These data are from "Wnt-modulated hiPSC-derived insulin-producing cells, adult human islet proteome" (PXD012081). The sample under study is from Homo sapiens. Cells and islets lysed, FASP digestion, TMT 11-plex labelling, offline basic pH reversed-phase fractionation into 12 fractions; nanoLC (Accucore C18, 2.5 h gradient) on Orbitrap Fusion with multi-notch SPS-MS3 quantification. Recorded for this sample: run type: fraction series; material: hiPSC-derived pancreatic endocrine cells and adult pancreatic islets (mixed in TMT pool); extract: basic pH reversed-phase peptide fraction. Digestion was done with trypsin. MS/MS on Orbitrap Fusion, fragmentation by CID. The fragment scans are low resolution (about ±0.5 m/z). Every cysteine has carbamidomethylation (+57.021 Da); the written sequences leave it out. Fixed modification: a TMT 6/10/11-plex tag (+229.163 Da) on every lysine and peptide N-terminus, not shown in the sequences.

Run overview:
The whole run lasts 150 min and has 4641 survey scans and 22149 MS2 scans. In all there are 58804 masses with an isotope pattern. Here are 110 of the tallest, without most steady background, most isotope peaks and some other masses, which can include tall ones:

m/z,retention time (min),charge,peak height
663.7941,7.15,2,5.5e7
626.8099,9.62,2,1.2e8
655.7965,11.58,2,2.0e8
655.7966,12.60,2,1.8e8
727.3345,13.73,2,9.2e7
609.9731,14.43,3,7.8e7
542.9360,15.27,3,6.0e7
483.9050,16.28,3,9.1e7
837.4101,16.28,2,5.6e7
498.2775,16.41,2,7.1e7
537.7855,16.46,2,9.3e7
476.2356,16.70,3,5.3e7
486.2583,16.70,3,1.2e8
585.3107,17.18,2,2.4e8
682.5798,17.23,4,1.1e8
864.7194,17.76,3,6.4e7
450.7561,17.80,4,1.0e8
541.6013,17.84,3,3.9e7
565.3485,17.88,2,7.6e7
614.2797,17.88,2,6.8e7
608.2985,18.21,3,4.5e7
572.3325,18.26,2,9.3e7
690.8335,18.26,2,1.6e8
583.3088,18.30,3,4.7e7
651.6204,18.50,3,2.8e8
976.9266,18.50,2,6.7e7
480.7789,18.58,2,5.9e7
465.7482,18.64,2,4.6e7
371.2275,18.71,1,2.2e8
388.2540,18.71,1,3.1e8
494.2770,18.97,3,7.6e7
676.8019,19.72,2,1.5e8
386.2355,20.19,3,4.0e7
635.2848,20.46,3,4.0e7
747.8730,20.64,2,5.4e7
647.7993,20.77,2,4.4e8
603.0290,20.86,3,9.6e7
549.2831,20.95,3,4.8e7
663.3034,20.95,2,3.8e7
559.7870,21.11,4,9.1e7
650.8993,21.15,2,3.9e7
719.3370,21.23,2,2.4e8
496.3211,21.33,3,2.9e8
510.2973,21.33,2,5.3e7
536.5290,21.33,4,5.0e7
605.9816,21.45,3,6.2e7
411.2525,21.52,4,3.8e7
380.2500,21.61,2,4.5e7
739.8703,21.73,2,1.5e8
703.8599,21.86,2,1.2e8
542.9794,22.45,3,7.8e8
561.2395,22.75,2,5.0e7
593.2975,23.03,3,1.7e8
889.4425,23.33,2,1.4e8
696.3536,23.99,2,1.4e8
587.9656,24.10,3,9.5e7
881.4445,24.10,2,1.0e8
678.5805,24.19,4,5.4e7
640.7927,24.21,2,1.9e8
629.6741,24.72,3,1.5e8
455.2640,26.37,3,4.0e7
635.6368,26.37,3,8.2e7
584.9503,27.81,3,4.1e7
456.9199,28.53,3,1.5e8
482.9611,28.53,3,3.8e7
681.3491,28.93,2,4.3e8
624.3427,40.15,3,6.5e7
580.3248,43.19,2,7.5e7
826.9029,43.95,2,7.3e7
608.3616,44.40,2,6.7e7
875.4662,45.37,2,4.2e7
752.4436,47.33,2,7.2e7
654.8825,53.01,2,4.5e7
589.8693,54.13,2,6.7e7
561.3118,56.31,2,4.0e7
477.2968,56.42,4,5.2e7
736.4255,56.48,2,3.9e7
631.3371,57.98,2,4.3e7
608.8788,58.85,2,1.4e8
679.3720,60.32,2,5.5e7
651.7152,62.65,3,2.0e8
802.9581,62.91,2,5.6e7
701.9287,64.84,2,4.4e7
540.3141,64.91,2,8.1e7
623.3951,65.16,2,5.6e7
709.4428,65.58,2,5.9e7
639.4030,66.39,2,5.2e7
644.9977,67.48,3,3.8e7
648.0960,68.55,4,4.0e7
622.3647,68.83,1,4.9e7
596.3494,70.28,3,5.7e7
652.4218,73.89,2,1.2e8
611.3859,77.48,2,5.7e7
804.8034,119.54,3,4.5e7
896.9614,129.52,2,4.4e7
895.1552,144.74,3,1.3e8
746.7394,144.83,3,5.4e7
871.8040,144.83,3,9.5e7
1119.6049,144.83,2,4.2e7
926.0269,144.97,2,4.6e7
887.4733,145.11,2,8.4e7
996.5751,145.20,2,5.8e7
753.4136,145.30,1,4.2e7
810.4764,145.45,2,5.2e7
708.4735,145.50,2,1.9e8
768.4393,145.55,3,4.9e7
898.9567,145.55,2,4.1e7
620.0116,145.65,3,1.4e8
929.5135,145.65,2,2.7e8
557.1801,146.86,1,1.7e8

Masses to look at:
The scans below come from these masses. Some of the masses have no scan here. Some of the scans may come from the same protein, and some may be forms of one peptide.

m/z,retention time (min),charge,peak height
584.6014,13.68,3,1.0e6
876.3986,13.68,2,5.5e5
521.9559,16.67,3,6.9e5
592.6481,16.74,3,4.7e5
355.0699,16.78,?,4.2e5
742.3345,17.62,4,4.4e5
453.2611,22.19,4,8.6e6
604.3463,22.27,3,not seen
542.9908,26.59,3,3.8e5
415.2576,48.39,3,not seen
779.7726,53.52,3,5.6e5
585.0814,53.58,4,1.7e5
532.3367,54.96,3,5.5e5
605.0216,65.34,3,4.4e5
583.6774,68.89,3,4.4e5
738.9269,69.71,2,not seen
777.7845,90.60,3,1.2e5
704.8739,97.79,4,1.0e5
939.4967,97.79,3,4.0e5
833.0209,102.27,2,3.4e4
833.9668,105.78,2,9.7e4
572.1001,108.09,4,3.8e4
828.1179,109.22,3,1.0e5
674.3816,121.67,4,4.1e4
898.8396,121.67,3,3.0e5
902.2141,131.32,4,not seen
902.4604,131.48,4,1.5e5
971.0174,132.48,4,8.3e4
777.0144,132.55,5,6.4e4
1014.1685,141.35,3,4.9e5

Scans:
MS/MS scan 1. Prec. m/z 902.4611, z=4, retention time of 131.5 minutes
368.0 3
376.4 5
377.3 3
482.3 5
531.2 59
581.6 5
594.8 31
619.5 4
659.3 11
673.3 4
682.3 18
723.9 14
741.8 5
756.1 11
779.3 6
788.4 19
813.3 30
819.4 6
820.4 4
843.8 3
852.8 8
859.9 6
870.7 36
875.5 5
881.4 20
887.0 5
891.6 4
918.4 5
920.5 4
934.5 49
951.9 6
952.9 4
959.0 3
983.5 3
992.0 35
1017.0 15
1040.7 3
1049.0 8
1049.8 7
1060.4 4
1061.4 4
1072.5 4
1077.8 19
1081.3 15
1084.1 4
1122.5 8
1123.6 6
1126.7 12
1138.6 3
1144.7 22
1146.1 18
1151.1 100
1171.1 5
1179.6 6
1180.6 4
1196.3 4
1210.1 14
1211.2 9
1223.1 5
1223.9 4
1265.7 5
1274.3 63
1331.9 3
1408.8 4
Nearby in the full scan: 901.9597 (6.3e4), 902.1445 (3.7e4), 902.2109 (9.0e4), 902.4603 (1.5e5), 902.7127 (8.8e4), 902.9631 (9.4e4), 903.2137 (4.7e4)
Suggested sequence: FKGPGDTSN[Deamidated]FDDYEEEEIRVSINEK, probability 40%; alternatively FKGPGDTSNFDDYEEEEIRVSINEK via the M+1 peak, probability 10%; alternatively FKGPGDTSNFDDYEEEEIRVSIN[Deamidated]EK, probability 5%; alternatively anything else, probability 45%
Labelled peaks (first sequence):
y1	376.4
y3	619.5
y5	819.4
y6	918.4
y8²⁺	594.8
y9²⁺	659.3
y11²⁺	788.4
y15²⁺	1049.0
y16²⁺	1122.5
y19²⁺	1274.3
y20²⁺	1331.9
y22²⁺	1408.8
b6²⁺	531.2
b9²⁺	682.3
b10²⁺	756.1
b11²⁺	813.3
b12²⁺	870.7
b14²⁺	1017.0
b15²⁺	1081.3
b16²⁺	1146.1
b7-NH3	1144.7
y24³⁺ or b24³⁺	1077.8
y5 iso1	820.4

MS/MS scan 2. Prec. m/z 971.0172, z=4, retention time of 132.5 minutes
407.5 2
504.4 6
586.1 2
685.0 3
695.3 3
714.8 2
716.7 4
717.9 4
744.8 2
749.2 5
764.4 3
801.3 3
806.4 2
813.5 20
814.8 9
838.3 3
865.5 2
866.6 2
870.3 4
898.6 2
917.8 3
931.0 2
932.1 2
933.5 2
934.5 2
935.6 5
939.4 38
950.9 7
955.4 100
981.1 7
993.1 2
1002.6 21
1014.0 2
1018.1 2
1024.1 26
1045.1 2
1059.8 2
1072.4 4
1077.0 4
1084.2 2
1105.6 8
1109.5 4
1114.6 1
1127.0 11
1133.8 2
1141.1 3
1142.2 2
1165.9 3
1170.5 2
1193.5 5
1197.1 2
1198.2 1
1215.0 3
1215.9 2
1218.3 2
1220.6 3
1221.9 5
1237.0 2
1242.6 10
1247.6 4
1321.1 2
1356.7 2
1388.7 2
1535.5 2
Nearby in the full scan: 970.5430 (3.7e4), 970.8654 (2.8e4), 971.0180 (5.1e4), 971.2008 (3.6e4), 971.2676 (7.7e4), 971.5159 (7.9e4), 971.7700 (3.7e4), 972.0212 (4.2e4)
Suggested sequence: AM[Oxidation]EEM[Oxidation]NGKDLEGENIEIVFAKPPDQK, probability 99%
Labelled peaks:
y2	504.4
y4	716.7
y5	813.5
y5²⁺	407.5
y6²⁺	586.1
y15²⁺	1072.4
y17²⁺	1193.5
b16²⁺	1141.1
b24³⁺	1127.0
a6	939.4

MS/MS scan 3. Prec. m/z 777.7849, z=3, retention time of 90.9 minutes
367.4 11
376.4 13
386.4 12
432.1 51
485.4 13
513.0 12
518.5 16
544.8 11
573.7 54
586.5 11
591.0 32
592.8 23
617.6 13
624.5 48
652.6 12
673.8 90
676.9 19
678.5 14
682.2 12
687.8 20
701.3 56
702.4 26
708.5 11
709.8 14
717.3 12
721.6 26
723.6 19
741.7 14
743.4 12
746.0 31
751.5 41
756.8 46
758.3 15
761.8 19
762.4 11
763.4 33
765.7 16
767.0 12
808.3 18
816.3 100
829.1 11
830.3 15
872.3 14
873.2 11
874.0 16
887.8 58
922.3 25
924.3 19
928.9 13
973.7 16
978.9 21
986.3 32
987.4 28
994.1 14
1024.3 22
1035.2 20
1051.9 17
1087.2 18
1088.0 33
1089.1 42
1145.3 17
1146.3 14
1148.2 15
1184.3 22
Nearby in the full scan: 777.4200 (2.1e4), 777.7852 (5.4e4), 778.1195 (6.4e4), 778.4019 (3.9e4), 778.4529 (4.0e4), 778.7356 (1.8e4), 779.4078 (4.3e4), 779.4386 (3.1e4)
Suggested sequence: GVVTN[Deamidated]GLDLSPADEKK, probability 95%
Labelled peaks:
y1	376.4
y3²⁺	432.1
y8²⁺	673.8
y11²⁺	816.3
y12²⁺	874.0
y13²⁺	924.3
y14²⁺	973.7
b2	386.4
b3	485.4
b4	586.5
b5	701.3
b6	758.3
b15²⁺	978.9
b5 iso1	702.4

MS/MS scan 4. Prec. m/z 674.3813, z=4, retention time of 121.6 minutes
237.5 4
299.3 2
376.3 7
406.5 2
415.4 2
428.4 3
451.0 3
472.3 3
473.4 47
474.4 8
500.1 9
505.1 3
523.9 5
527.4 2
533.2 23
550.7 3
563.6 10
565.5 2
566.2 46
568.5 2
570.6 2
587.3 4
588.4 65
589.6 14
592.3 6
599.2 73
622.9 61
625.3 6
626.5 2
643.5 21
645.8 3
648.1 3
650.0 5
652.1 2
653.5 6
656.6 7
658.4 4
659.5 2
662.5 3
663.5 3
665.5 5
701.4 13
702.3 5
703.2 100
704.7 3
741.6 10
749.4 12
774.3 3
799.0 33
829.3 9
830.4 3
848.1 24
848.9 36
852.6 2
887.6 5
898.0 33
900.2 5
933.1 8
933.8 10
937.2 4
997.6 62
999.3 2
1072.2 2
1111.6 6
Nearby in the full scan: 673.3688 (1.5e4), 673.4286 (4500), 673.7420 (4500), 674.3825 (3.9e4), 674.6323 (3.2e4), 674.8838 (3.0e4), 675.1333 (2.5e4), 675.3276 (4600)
Suggested sequence: RVQIEAAQCPDVVVAQIDPK, probability 99%
Labelled peaks:
y1	376.3
y2	473.4
y3	588.4
y4	701.4
y5	829.3
b8²⁺	563.6
b9²⁺	643.5
b11²⁺	749.4
b12²⁺	799.0
b13²⁺	848.9
b14²⁺	898.0
b15²⁺	933.8
b18²⁺	1111.6
b7 or b16²⁺	997.6
y2 iso1	474.4
y3 iso1	589.6
y4 iso1	702.3
y5 iso1	830.4

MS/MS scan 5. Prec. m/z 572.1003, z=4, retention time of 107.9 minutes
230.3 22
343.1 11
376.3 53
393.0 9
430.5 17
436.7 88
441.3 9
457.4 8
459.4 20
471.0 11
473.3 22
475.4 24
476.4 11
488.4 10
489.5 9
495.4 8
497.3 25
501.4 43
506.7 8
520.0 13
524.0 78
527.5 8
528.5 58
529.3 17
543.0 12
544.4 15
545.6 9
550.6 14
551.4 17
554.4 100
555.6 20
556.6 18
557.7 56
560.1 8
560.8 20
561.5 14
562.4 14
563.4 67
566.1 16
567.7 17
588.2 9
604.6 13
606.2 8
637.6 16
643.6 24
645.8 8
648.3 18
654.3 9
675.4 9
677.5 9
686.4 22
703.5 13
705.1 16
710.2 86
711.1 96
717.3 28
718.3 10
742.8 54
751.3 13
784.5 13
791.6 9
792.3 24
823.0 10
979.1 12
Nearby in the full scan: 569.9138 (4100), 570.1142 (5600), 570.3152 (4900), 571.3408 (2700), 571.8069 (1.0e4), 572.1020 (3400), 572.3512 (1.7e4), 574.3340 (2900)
Suggested sequence: ISASEFDRPLRPIVVK, probability 99%
Labelled peaks:
y1	376.3
y2	475.4
y5	784.5
y5²⁺	393.0
y6²⁺	471.0
y9²⁺	654.3
y9³⁺	436.7
y11³⁺	524.0
b3	501.4
b5	717.3
y2-H2O	457.4
a3	473.3
y2 iso1	476.4
b5 iso1	718.3

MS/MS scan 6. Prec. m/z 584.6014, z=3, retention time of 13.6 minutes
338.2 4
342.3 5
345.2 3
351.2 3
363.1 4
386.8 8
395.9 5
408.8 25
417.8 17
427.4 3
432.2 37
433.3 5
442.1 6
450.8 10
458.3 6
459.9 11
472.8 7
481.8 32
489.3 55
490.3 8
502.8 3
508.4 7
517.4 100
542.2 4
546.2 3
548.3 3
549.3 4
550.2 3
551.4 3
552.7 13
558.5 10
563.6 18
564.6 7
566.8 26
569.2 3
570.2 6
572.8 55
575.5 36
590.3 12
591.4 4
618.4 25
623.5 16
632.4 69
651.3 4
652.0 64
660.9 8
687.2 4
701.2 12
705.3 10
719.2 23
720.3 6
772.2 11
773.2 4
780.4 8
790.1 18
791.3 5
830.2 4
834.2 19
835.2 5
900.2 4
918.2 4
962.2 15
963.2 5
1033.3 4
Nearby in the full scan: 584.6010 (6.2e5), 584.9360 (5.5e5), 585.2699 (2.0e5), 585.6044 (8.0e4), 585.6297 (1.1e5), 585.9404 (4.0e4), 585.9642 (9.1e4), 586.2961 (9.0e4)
Suggested sequence: EVCSEQAETGPCR, probability 99%
Labelled peaks:
y3	432.2
y4	489.3
y6	719.2
y8²⁺	459.9
b2	458.3
b3	618.4
b4	705.3
b5	834.2
b5²⁺	417.8
b6	962.2
b6²⁺	481.8
b7²⁺	517.4
b9²⁺	632.4
y8-H2O²⁺	450.8
b4-H2O	687.2
b8-H2O²⁺	572.8
b9-H2O²⁺	623.5
b10-H2O²⁺	652.0
y5 or a3	590.3
y3 iso1	433.3
y4 iso1	490.3
y6 iso1	720.3
b5 iso1	835.2
b6 iso1	963.2

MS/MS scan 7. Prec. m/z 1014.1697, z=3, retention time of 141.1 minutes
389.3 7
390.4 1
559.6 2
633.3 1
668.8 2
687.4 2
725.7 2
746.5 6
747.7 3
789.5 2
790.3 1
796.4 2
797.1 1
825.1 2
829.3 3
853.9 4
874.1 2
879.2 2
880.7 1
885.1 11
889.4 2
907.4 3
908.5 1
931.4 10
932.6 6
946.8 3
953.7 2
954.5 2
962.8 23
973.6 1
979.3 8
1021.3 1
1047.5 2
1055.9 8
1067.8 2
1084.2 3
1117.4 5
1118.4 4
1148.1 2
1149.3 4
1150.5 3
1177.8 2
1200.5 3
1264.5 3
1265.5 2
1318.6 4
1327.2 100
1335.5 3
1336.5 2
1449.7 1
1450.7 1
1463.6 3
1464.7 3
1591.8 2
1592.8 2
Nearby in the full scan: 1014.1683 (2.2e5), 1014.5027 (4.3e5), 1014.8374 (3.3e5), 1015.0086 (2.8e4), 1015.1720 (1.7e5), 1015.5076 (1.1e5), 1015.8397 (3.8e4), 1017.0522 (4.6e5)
Suggested sequence: NQSQGYNQWQQGQFWGQKPWS, probability 99%
Labelled peaks:
y4	746.5
y6	931.4
y7	1117.4
y8	1264.5
y10	1449.7
b4	687.4
b6	907.4
b9	1335.5
b10	1463.6
b14²⁺	962.8
b15²⁺	1055.9
b16²⁺	1084.2
b17²⁺	1148.1
y4 iso1	747.7
b6 iso1	908.5
y7 iso1	1118.4
y8 iso1	1265.5
b9 iso1	1336.5
y10 iso1	1450.7
b10 iso1	1464.7

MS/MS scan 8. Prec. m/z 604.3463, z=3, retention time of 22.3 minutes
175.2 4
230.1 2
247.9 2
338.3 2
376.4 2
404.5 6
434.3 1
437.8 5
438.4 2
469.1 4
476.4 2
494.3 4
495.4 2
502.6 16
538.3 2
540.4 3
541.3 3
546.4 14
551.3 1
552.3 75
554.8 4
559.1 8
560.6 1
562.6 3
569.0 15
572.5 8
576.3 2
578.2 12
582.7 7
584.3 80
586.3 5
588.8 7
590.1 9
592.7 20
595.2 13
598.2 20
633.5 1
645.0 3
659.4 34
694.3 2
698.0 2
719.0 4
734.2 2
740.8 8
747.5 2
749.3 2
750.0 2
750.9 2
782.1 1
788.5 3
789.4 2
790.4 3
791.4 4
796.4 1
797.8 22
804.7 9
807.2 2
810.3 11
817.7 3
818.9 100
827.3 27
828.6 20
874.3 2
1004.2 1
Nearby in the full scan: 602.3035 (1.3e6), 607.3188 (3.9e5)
Suggested sequence: SAKEEIAEYRR via the M+1 peak, probability 98%
Labelled peaks:
y1	175.2
y3	494.3
y6²⁺	404.5
y10²⁺	747.5
b4²⁺	437.8
b5²⁺	502.6
b6²⁺	559.1
b8²⁺	659.4
b9²⁺	740.8
b10²⁺	818.9
b10³⁺	546.4
p-H2O³⁺	598.2
y3 iso1	495.4

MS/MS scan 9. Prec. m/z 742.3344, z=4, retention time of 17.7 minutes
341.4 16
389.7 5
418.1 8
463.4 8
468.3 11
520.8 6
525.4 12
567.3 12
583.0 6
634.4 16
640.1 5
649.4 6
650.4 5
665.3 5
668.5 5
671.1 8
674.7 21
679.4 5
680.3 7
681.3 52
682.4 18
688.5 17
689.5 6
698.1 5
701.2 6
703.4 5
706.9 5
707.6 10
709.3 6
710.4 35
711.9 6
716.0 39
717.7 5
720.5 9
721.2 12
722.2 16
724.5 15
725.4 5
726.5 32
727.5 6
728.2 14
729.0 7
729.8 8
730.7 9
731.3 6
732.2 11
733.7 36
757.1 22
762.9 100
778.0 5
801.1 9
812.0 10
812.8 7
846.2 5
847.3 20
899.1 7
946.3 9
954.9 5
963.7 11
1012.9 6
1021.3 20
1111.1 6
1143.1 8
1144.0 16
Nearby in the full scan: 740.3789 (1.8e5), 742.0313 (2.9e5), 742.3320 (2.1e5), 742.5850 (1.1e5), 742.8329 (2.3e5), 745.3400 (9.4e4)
Suggested sequence: THVNPM[Oxidation]DEEENEVNHVN[Deamidated]GEQENR, probability 80%; alternatively THVNPM[Oxidation]DEEENEVNHVNGEQENR via the M+1 peak, probability 5%; alternatively THVNPM[Oxidation]DEEENEVNHVNGEQ[Deamidated]ENR, probability 5%
Labelled peaks (first sequence):
y3	418.1
y6	732.2
y7	847.3
y8	946.3
y16²⁺	963.7
y17²⁺	1021.3
b2	468.3
b3	567.3
b4	681.3
b4²⁺	341.4
b5²⁺	389.7
b7²⁺	520.8
b16³⁺	707.6
y16-H2O²⁺	954.9
b4 iso1	682.4

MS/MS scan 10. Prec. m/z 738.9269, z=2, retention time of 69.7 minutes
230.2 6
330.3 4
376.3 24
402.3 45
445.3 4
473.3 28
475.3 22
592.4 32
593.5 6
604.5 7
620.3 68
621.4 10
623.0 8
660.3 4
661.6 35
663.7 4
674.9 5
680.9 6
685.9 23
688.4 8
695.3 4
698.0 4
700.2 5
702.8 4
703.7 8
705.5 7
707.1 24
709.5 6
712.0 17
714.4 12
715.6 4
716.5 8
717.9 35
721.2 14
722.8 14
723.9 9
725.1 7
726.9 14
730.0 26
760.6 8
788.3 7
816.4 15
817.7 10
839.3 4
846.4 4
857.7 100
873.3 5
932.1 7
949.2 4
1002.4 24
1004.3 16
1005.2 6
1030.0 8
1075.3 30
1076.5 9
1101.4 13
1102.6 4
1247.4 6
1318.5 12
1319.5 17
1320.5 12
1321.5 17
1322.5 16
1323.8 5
Suggested sequence: GDAFPVGEVK, probability 99%
Labelled peaks:
y1	376.3
y2	475.3
y3	604.5
y4	661.6
y5	760.6
y6	857.7
b2	402.3
b3	473.3
b4	620.3
b6	816.4
b7	873.3
b8	1002.4
b9	1101.4
a3	445.3
a4	592.4
p-H2O²⁺	730.0
b4 iso1	621.4

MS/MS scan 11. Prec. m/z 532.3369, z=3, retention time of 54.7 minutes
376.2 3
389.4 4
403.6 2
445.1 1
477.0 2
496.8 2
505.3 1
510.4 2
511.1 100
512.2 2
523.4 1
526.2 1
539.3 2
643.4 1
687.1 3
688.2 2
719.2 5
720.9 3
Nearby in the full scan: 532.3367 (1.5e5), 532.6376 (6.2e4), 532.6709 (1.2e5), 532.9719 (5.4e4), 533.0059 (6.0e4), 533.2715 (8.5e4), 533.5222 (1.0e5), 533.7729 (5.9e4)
Suggested sequence: KAFM[Oxidation]GPLK, probability 90%
Labelled peaks:
y1	376.2
b3²⁺	403.6
b4²⁺	477.0

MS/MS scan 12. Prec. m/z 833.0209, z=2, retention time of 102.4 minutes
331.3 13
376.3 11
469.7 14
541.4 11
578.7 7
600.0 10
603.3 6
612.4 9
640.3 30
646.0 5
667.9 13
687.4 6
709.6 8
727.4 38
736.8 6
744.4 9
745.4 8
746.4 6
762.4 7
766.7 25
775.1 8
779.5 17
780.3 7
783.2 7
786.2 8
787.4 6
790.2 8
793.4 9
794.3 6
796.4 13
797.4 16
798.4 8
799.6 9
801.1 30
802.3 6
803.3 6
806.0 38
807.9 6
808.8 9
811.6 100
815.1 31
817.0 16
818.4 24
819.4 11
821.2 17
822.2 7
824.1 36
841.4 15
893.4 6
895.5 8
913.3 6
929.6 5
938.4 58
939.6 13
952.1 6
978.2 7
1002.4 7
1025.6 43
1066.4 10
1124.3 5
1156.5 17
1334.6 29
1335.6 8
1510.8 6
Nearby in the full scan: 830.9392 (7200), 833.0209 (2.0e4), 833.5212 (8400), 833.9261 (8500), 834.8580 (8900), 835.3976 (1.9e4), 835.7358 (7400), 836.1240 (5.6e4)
Suggested sequence: TPLVSPPGPLTK, probability 99%
Labelled peaks:
y1	376.3
y4	687.4
y5	744.4
y6	841.4
y7	938.4
y7²⁺	469.7
y8	1025.6
y11	1334.6
y11²⁺	667.9
b1	331.3
b3	541.4
b4	640.3
b5	727.4
a4	612.4
a6	796.4
a7	893.4
p-H2O²⁺	824.1
y11 iso1	1335.6

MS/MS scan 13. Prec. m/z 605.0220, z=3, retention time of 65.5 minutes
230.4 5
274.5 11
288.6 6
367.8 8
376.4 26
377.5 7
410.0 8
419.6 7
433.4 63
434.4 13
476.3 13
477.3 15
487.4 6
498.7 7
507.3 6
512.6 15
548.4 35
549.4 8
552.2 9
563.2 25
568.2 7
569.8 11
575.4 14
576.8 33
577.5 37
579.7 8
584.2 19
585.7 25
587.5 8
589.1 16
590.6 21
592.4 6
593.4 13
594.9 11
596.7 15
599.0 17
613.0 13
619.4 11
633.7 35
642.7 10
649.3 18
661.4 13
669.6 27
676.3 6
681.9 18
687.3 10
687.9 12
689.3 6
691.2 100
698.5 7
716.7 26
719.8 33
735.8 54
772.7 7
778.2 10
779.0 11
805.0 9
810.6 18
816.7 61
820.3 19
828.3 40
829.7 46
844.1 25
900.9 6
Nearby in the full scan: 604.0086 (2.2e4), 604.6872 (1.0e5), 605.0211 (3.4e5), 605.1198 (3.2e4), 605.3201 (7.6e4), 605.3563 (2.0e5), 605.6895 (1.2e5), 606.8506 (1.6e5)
Suggested sequence: KFMGTELN[Deamidated]GK, probability 98%
Labelled peaks:
y1	376.4
y2	433.4
y3	548.4
y4	661.4
b1	587.5
b2²⁺	367.8
b5²⁺	512.6
b6²⁺	576.8
b7²⁺	633.7
b8²⁺	691.2
b9²⁺	719.8
y1 iso1	377.5
y2 iso1	434.4
y3 iso1	549.4

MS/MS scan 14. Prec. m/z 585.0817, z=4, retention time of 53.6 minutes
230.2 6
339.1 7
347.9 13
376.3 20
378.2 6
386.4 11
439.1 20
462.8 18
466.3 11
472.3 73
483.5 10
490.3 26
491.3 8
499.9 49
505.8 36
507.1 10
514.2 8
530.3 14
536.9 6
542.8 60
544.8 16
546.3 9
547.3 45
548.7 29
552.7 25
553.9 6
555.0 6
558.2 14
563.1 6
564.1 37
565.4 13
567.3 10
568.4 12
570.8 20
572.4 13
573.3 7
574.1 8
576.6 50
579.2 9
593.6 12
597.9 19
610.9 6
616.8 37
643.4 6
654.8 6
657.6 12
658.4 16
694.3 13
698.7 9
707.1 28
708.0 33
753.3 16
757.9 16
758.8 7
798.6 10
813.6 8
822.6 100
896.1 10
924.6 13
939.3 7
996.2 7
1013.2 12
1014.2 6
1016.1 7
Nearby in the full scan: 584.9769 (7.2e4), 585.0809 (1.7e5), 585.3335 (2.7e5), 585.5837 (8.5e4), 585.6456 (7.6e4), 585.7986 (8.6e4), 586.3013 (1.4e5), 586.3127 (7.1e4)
Suggested sequence: AVNEQGKEVTEFGNK, probability 99%
Labelled peaks:
y1	376.3
y2	490.3
y3	547.3
y4	694.3
y4²⁺	347.9
y6²⁺	462.8
y8²⁺	576.6
b3	514.2
b4	643.4
b7²⁺	593.6
b8²⁺	658.4
b10²⁺	757.9
b11²⁺	822.6
b12²⁺	896.1
y2-H2O	472.3
y3-NH3	530.3
b11-H2O²⁺	813.6
b13²⁺ or y6	924.6
y2 iso1	491.3

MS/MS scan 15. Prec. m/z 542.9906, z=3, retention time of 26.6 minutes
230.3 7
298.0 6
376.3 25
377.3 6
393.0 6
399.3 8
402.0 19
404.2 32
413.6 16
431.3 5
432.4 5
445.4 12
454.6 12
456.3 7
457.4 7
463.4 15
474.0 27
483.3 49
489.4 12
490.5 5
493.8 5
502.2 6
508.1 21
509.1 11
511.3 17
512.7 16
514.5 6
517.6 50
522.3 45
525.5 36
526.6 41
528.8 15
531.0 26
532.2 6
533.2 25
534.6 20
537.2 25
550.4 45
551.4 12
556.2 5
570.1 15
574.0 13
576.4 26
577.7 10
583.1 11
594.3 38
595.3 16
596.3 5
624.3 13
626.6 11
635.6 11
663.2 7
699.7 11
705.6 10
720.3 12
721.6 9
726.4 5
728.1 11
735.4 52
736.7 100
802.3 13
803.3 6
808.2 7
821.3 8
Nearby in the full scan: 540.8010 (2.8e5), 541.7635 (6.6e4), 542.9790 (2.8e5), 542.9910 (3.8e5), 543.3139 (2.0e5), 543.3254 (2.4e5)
Suggested sequence: SRPAPSPESIK, probability 99%
Labelled peaks:
y1	376.3
y2	489.4
y3	576.4
y4	705.6
y5	802.3
y5²⁺	402.0
y7²⁺	493.8
y9²⁺	577.7
b6²⁺	413.6
b8²⁺	526.6
b10²⁺	626.6
b2-NH3	456.3
b4-NH3	624.3
b8-H2O²⁺	517.6
y6²⁺ or a2	445.4
b9²⁺ or b3	570.1
p-H2O³⁺	537.2
y1 iso1	377.3
y2 iso1	490.5
y5 iso1	803.3

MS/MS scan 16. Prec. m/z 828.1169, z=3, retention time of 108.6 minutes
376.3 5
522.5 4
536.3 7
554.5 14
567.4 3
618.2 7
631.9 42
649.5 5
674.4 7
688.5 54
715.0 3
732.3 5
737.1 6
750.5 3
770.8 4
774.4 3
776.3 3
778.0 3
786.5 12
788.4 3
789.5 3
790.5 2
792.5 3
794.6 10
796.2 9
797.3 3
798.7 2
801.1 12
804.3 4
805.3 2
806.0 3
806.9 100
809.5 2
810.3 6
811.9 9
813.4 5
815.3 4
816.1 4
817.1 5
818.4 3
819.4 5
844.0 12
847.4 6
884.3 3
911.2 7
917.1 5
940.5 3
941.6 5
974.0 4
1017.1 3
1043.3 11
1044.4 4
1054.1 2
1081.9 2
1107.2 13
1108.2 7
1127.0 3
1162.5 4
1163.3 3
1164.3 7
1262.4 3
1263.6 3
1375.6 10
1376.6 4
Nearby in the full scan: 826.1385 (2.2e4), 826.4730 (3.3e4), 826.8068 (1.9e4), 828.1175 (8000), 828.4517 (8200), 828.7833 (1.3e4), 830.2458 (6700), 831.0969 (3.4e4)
Suggested sequence: YKYGYEIPVDM[Oxidation]LCK, probability 99%
Labelled peaks:
y1	376.3
y2	536.3
y4	796.2
y7	1107.2
y7²⁺	554.5
b2	750.5
b6²⁺	631.9
b7	1375.6
b7²⁺	688.5
b9²⁺	786.5
b10²⁺	844.0
b12²⁺	974.0
b13²⁺	1054.1
b2-H2O	732.3
y4 iso1	797.3
y7 iso1	1108.2
b7 iso1	1376.6

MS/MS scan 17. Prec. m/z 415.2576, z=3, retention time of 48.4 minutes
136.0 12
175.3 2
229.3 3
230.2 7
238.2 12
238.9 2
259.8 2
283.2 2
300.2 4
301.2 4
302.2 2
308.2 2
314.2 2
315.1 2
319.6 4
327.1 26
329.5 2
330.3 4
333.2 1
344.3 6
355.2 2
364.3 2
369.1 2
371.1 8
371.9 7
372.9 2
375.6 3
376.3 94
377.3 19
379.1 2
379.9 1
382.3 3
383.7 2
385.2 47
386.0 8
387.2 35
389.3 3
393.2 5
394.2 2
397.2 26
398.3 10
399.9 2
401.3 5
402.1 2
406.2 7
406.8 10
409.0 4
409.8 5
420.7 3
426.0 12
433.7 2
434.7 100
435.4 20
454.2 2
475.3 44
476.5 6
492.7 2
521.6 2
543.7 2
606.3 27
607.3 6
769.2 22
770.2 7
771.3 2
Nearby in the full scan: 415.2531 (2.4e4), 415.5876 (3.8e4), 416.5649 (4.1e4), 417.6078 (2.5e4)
Suggested sequence: unassigned

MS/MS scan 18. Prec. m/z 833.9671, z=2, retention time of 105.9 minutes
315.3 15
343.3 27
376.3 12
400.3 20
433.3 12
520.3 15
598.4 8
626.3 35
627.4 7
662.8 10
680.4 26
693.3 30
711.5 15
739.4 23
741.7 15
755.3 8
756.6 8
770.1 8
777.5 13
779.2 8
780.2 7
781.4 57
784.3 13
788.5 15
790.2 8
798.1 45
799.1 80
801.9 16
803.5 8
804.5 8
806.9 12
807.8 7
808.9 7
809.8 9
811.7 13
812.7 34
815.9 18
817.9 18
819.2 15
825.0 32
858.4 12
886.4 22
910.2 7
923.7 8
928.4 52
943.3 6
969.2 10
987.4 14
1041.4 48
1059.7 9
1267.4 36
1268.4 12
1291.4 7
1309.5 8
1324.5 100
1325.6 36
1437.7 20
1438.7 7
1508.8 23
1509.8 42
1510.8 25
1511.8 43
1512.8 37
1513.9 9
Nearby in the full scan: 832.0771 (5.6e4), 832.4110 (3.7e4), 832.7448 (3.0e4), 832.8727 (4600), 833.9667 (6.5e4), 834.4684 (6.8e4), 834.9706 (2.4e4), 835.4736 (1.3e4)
Suggested sequence: IGPELFTCSGK, probability 99%
Labelled peaks:
y1	376.3
y2	433.3
y3	520.3
y4	680.4
y5	781.4
y6	928.4
y7	1041.4
y9	1267.4
y10	1324.5
y10²⁺	662.8
b1	343.3
b2	400.3
b4	626.3
b5	739.4
b6	886.4
b7	987.4
b10	1291.4
y6-H2O	910.2
a1	315.3
a4	598.4
a5	711.5
p-H2O²⁺	825.0
b4 iso1	627.4
y9 iso1	1268.4
y10 iso1	1325.6

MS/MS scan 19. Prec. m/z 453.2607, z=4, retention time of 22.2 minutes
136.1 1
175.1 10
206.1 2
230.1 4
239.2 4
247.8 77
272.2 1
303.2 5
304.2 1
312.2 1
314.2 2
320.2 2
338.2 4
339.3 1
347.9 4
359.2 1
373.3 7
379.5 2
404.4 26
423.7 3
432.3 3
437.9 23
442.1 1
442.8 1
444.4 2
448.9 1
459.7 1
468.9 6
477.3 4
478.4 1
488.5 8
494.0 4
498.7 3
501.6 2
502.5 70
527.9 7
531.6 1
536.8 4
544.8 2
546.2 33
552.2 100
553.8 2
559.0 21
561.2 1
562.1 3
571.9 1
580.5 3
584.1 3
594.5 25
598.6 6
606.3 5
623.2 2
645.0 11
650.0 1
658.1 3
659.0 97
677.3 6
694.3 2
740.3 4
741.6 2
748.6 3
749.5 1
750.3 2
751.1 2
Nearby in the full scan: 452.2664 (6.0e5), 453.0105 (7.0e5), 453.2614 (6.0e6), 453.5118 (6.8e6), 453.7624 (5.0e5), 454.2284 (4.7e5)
Suggested sequence: SAKEEIAEYRR, probability 99%
Labelled peaks:
y1	175.1
y3²⁺	247.8
y4	623.2
y5	694.3
y5²⁺	347.9
y6²⁺	404.4
b4²⁺	437.9
b5²⁺	502.5
b6²⁺	559.0
b7²⁺	594.5
b8²⁺	659.0
b10³⁺	546.2
y3-NH3	477.3
y4-NH3	606.3
y3-NH3 iso1	478.4

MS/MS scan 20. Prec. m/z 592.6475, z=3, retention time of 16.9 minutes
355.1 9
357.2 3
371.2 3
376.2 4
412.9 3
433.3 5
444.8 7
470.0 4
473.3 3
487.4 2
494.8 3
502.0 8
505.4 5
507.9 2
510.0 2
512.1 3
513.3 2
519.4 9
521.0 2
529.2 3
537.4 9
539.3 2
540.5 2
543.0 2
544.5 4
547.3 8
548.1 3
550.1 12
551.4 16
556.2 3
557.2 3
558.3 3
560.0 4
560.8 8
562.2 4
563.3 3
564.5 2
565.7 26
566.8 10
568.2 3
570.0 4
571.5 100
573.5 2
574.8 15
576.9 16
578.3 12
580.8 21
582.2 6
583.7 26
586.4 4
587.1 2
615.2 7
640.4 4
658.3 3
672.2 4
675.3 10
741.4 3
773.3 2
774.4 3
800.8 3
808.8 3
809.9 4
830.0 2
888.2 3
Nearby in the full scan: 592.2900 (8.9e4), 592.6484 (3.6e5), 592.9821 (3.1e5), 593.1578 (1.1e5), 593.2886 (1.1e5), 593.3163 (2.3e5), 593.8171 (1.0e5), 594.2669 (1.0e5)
Suggested sequence: LNM[Oxidation]HM[Oxidation]NVQNGK, probability 99%
Labelled peaks:
y1	376.2
y2	433.3
y3	547.3
y4	675.3
y5	774.4
b4	741.4
b7²⁺	551.4

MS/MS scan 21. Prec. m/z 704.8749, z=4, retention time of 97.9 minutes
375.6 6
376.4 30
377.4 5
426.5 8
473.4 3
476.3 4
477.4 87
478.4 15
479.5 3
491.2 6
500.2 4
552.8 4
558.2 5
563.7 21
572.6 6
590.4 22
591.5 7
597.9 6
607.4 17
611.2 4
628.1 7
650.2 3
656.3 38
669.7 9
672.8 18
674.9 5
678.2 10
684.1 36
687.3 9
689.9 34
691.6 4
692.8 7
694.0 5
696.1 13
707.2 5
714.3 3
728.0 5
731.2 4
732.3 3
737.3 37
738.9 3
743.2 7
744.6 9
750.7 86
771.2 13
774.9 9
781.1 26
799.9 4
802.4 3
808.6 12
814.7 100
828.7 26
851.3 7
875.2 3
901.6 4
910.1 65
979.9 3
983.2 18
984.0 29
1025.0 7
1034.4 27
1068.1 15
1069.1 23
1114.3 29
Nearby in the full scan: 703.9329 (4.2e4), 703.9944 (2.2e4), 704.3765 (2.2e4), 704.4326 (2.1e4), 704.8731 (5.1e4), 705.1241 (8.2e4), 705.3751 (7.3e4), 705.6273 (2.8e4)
Suggested sequence: AAGEPIKEGDNDYFTCITK, probability 99%
Labelled peaks:
y1	376.4
y2	477.4
y3	590.4
y4	750.7
y5²⁺	426.5
y9²⁺	696.1
y13³⁺	684.1
b7²⁺	563.7
b9²⁺	656.3
b11²⁺	771.2
b12²⁺	828.7
b13²⁺	910.1
b15²⁺	1034.4
b16²⁺	1114.3
y10-H2O²⁺	744.6
y1 iso1	377.4
y2 iso1	478.4
y3 iso1	591.5

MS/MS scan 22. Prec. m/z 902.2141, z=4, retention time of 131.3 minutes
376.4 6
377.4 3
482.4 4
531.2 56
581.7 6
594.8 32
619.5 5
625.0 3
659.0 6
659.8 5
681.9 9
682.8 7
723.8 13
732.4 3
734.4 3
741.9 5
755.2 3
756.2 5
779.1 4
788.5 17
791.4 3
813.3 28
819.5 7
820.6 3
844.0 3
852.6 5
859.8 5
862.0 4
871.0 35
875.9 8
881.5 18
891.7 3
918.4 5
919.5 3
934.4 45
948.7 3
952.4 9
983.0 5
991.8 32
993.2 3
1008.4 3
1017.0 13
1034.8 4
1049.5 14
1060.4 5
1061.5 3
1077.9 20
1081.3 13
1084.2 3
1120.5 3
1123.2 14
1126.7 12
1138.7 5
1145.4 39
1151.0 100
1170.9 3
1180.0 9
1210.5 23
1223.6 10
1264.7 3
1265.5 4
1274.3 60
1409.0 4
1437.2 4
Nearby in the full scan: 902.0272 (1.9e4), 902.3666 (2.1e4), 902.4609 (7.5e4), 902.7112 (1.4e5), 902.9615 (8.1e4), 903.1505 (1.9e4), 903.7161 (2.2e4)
Suggested sequence: FKGPGDTSNFDDYEEEEIRVSINEK, probability 99%
Labelled peaks:
y1	376.4
y3	619.5
y4	732.4
y5	819.5
y8²⁺	594.8
y9²⁺	659.0
y10²⁺	723.8
y12²⁺	852.6
y13²⁺	934.4
y14²⁺	991.8
y15²⁺	1049.5
y17²⁺	1180.0
b2	734.4
b3	791.4
b6²⁺	531.2
b8²⁺	625.0
b9²⁺	681.9
b11²⁺	813.3
b15²⁺	1081.3
b16²⁺	1145.4
b17²⁺	1210.5
b24³⁺	1077.9
b13²⁺ or y23-H2O³⁺	952.4
y5 iso1	820.6

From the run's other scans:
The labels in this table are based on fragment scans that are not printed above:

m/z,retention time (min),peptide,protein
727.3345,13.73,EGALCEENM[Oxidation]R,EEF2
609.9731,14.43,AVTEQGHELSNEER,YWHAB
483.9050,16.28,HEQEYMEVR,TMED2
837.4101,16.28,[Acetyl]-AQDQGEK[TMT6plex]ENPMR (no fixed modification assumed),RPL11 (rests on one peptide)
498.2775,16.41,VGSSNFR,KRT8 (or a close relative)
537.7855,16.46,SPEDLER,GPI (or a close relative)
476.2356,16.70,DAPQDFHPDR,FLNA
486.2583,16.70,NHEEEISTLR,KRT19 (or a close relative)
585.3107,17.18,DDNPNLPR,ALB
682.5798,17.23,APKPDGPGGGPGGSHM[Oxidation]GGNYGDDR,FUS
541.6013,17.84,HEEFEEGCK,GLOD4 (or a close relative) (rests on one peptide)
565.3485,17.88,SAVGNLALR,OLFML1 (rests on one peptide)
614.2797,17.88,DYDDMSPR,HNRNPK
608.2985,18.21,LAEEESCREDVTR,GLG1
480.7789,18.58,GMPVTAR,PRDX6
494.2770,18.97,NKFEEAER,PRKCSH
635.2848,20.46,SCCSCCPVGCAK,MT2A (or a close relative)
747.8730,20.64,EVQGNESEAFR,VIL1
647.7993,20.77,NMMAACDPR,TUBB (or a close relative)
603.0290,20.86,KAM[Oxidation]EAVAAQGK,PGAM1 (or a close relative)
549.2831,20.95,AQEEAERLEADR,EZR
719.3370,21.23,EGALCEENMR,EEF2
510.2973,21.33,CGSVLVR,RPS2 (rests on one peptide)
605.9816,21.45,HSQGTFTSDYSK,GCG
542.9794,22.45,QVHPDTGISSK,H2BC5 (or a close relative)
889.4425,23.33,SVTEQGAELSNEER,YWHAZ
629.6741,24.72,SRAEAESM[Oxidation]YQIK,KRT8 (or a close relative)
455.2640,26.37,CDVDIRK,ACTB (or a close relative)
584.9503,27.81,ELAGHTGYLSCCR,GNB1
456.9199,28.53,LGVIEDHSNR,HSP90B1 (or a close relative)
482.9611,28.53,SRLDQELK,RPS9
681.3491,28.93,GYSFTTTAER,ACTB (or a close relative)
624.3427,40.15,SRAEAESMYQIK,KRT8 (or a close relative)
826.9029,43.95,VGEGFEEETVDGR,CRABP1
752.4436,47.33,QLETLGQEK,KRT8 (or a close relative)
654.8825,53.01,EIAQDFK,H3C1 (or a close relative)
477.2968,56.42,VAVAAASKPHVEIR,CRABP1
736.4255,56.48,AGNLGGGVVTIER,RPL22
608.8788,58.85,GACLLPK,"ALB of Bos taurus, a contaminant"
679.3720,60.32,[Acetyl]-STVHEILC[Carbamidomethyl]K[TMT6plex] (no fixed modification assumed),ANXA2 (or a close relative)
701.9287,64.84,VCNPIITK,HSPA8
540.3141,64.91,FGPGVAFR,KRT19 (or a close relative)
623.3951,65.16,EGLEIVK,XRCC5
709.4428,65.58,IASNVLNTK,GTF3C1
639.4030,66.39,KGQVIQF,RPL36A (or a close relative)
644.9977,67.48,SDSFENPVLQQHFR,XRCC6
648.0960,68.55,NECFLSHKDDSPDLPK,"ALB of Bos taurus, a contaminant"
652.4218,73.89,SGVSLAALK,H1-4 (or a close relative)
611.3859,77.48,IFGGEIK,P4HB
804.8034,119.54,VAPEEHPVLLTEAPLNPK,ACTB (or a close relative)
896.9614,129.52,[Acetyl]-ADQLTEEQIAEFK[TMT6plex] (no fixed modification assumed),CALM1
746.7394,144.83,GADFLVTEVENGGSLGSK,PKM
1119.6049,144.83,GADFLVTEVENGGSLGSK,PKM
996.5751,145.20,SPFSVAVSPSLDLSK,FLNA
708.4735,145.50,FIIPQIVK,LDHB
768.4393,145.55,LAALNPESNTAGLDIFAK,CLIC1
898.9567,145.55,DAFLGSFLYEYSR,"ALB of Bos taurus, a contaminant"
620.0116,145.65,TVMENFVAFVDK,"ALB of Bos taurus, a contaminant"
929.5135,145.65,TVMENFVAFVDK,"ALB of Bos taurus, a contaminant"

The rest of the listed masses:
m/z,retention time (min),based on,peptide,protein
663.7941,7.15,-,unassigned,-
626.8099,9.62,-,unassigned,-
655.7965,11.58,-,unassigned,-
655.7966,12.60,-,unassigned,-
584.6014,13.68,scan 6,EVCSEQAETGPCR,APP
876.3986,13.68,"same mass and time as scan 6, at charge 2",EVCSEQAETGPCR,APP
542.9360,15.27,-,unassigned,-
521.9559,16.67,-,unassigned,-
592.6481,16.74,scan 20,LNM[Oxidation]HM[Oxidation]NVQNGK,APP
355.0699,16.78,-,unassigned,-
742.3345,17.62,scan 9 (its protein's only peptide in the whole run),THVNPM[Oxidation]DEEENEVNHVN[Deamidated]GEQENR (modification uncertain),WDR48 (rests on one peptide)
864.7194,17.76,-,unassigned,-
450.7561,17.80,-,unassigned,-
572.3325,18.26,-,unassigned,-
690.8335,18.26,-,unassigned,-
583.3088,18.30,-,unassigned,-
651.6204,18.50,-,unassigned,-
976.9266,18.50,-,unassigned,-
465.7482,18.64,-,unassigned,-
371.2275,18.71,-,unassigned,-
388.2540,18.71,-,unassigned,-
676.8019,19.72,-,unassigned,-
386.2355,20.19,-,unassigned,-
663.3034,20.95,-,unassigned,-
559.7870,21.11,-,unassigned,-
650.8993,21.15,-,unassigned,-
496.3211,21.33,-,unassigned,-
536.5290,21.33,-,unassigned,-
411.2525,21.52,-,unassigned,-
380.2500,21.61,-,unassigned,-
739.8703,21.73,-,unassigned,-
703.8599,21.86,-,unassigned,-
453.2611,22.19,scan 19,SAKEEIAEYRR,NEFM
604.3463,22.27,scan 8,SAKEEIAEYRR via the M+1 peak,NEFM
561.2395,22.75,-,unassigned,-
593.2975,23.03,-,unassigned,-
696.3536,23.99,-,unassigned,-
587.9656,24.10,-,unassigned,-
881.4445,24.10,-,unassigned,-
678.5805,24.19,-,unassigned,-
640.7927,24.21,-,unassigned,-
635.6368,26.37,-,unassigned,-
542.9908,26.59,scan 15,SRPAPSPESIK,DDX54
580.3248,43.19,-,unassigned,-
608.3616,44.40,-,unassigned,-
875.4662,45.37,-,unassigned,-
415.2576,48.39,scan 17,unassigned,-
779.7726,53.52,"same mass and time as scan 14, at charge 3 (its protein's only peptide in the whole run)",AVNEQGKEVTEFGNK,PTGES2 (rests on one peptide)
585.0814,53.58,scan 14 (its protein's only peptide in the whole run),AVNEQGKEVTEFGNK,PTGES2 (rests on one peptide)
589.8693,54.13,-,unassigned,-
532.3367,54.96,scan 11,KAFM[Oxidation]GPLK,RPL3
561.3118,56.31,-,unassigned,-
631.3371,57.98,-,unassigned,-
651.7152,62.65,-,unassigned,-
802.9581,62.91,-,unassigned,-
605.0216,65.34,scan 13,KFMGTELN[Deamidated]GK,PHGDH
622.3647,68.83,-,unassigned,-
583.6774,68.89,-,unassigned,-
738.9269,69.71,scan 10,GDAFPVGEVK,TOP3B
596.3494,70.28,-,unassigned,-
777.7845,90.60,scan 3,GVVTN[Deamidated]GLDLSPADEKK,NEFM
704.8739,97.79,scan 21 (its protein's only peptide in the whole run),AAGEPIKEGDNDYFTCITK,DNAJC2 (rests on one peptide)
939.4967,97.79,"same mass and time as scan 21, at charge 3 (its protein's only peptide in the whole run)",AAGEPIKEGDNDYFTCITK,DNAJC2 (rests on one peptide)
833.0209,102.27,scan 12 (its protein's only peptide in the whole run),TPLVSPPGPLTK,WIPF3 (rests on one peptide)
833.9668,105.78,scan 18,IGPELFTCSGK,TOP3B
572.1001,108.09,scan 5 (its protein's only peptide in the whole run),ISASEFDRPLRPIVVK,PDE5A (rests on one peptide)
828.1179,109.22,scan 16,YKYGYEIPVDM[Oxidation]LCK,PSMA6
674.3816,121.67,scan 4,RVQIEAAQCPDVVVAQIDPK,GEMIN2
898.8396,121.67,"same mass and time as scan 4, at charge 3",RVQIEAAQCPDVVVAQIDPK,GEMIN2
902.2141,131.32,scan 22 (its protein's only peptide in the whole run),FKGPGDTSNFDDYEEEEIRVSINEK,PRKACA (rests on one peptide)
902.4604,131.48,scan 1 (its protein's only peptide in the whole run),FKGPGDTSN[Deamidated]FDDYEEEEIRVSINEK (only a guess),"PRKACA, if the peptide is right (rests on one peptide)"
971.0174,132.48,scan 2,AM[Oxidation]EEM[Oxidation]NGKDLEGENIEIVFAKPPDQK,SYNCRIP
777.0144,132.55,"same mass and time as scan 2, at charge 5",AM[Oxidation]EEM[Oxidation]NGKDLEGENIEIVFAKPPDQK,SYNCRIP
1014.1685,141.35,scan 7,NQSQGYNQWQQGQFWGQKPWS,HNRNPU
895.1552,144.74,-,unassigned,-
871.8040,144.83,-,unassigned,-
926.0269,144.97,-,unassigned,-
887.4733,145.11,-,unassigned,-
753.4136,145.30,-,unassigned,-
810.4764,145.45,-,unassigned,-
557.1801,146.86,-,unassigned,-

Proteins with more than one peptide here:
- Scans 3, 8 and 19: 2 peptides of Neurofilament medium polypeptide (NEFM, P07197). These scans cover residues 312-322 and 828-843 of its 916 residues.
- Scans 6 and 20: 2 peptides of Amyloid-beta precursor protein (APP, P05067). These scans cover residues 41-51 and 289-301 of its 770 residues.
- Scans 10 and 18: 2 peptides of DNA topoisomerase 3-beta-1 (TOP3B, O95985). These scans cover residues 435-445 and 473-482 of its 862 residues.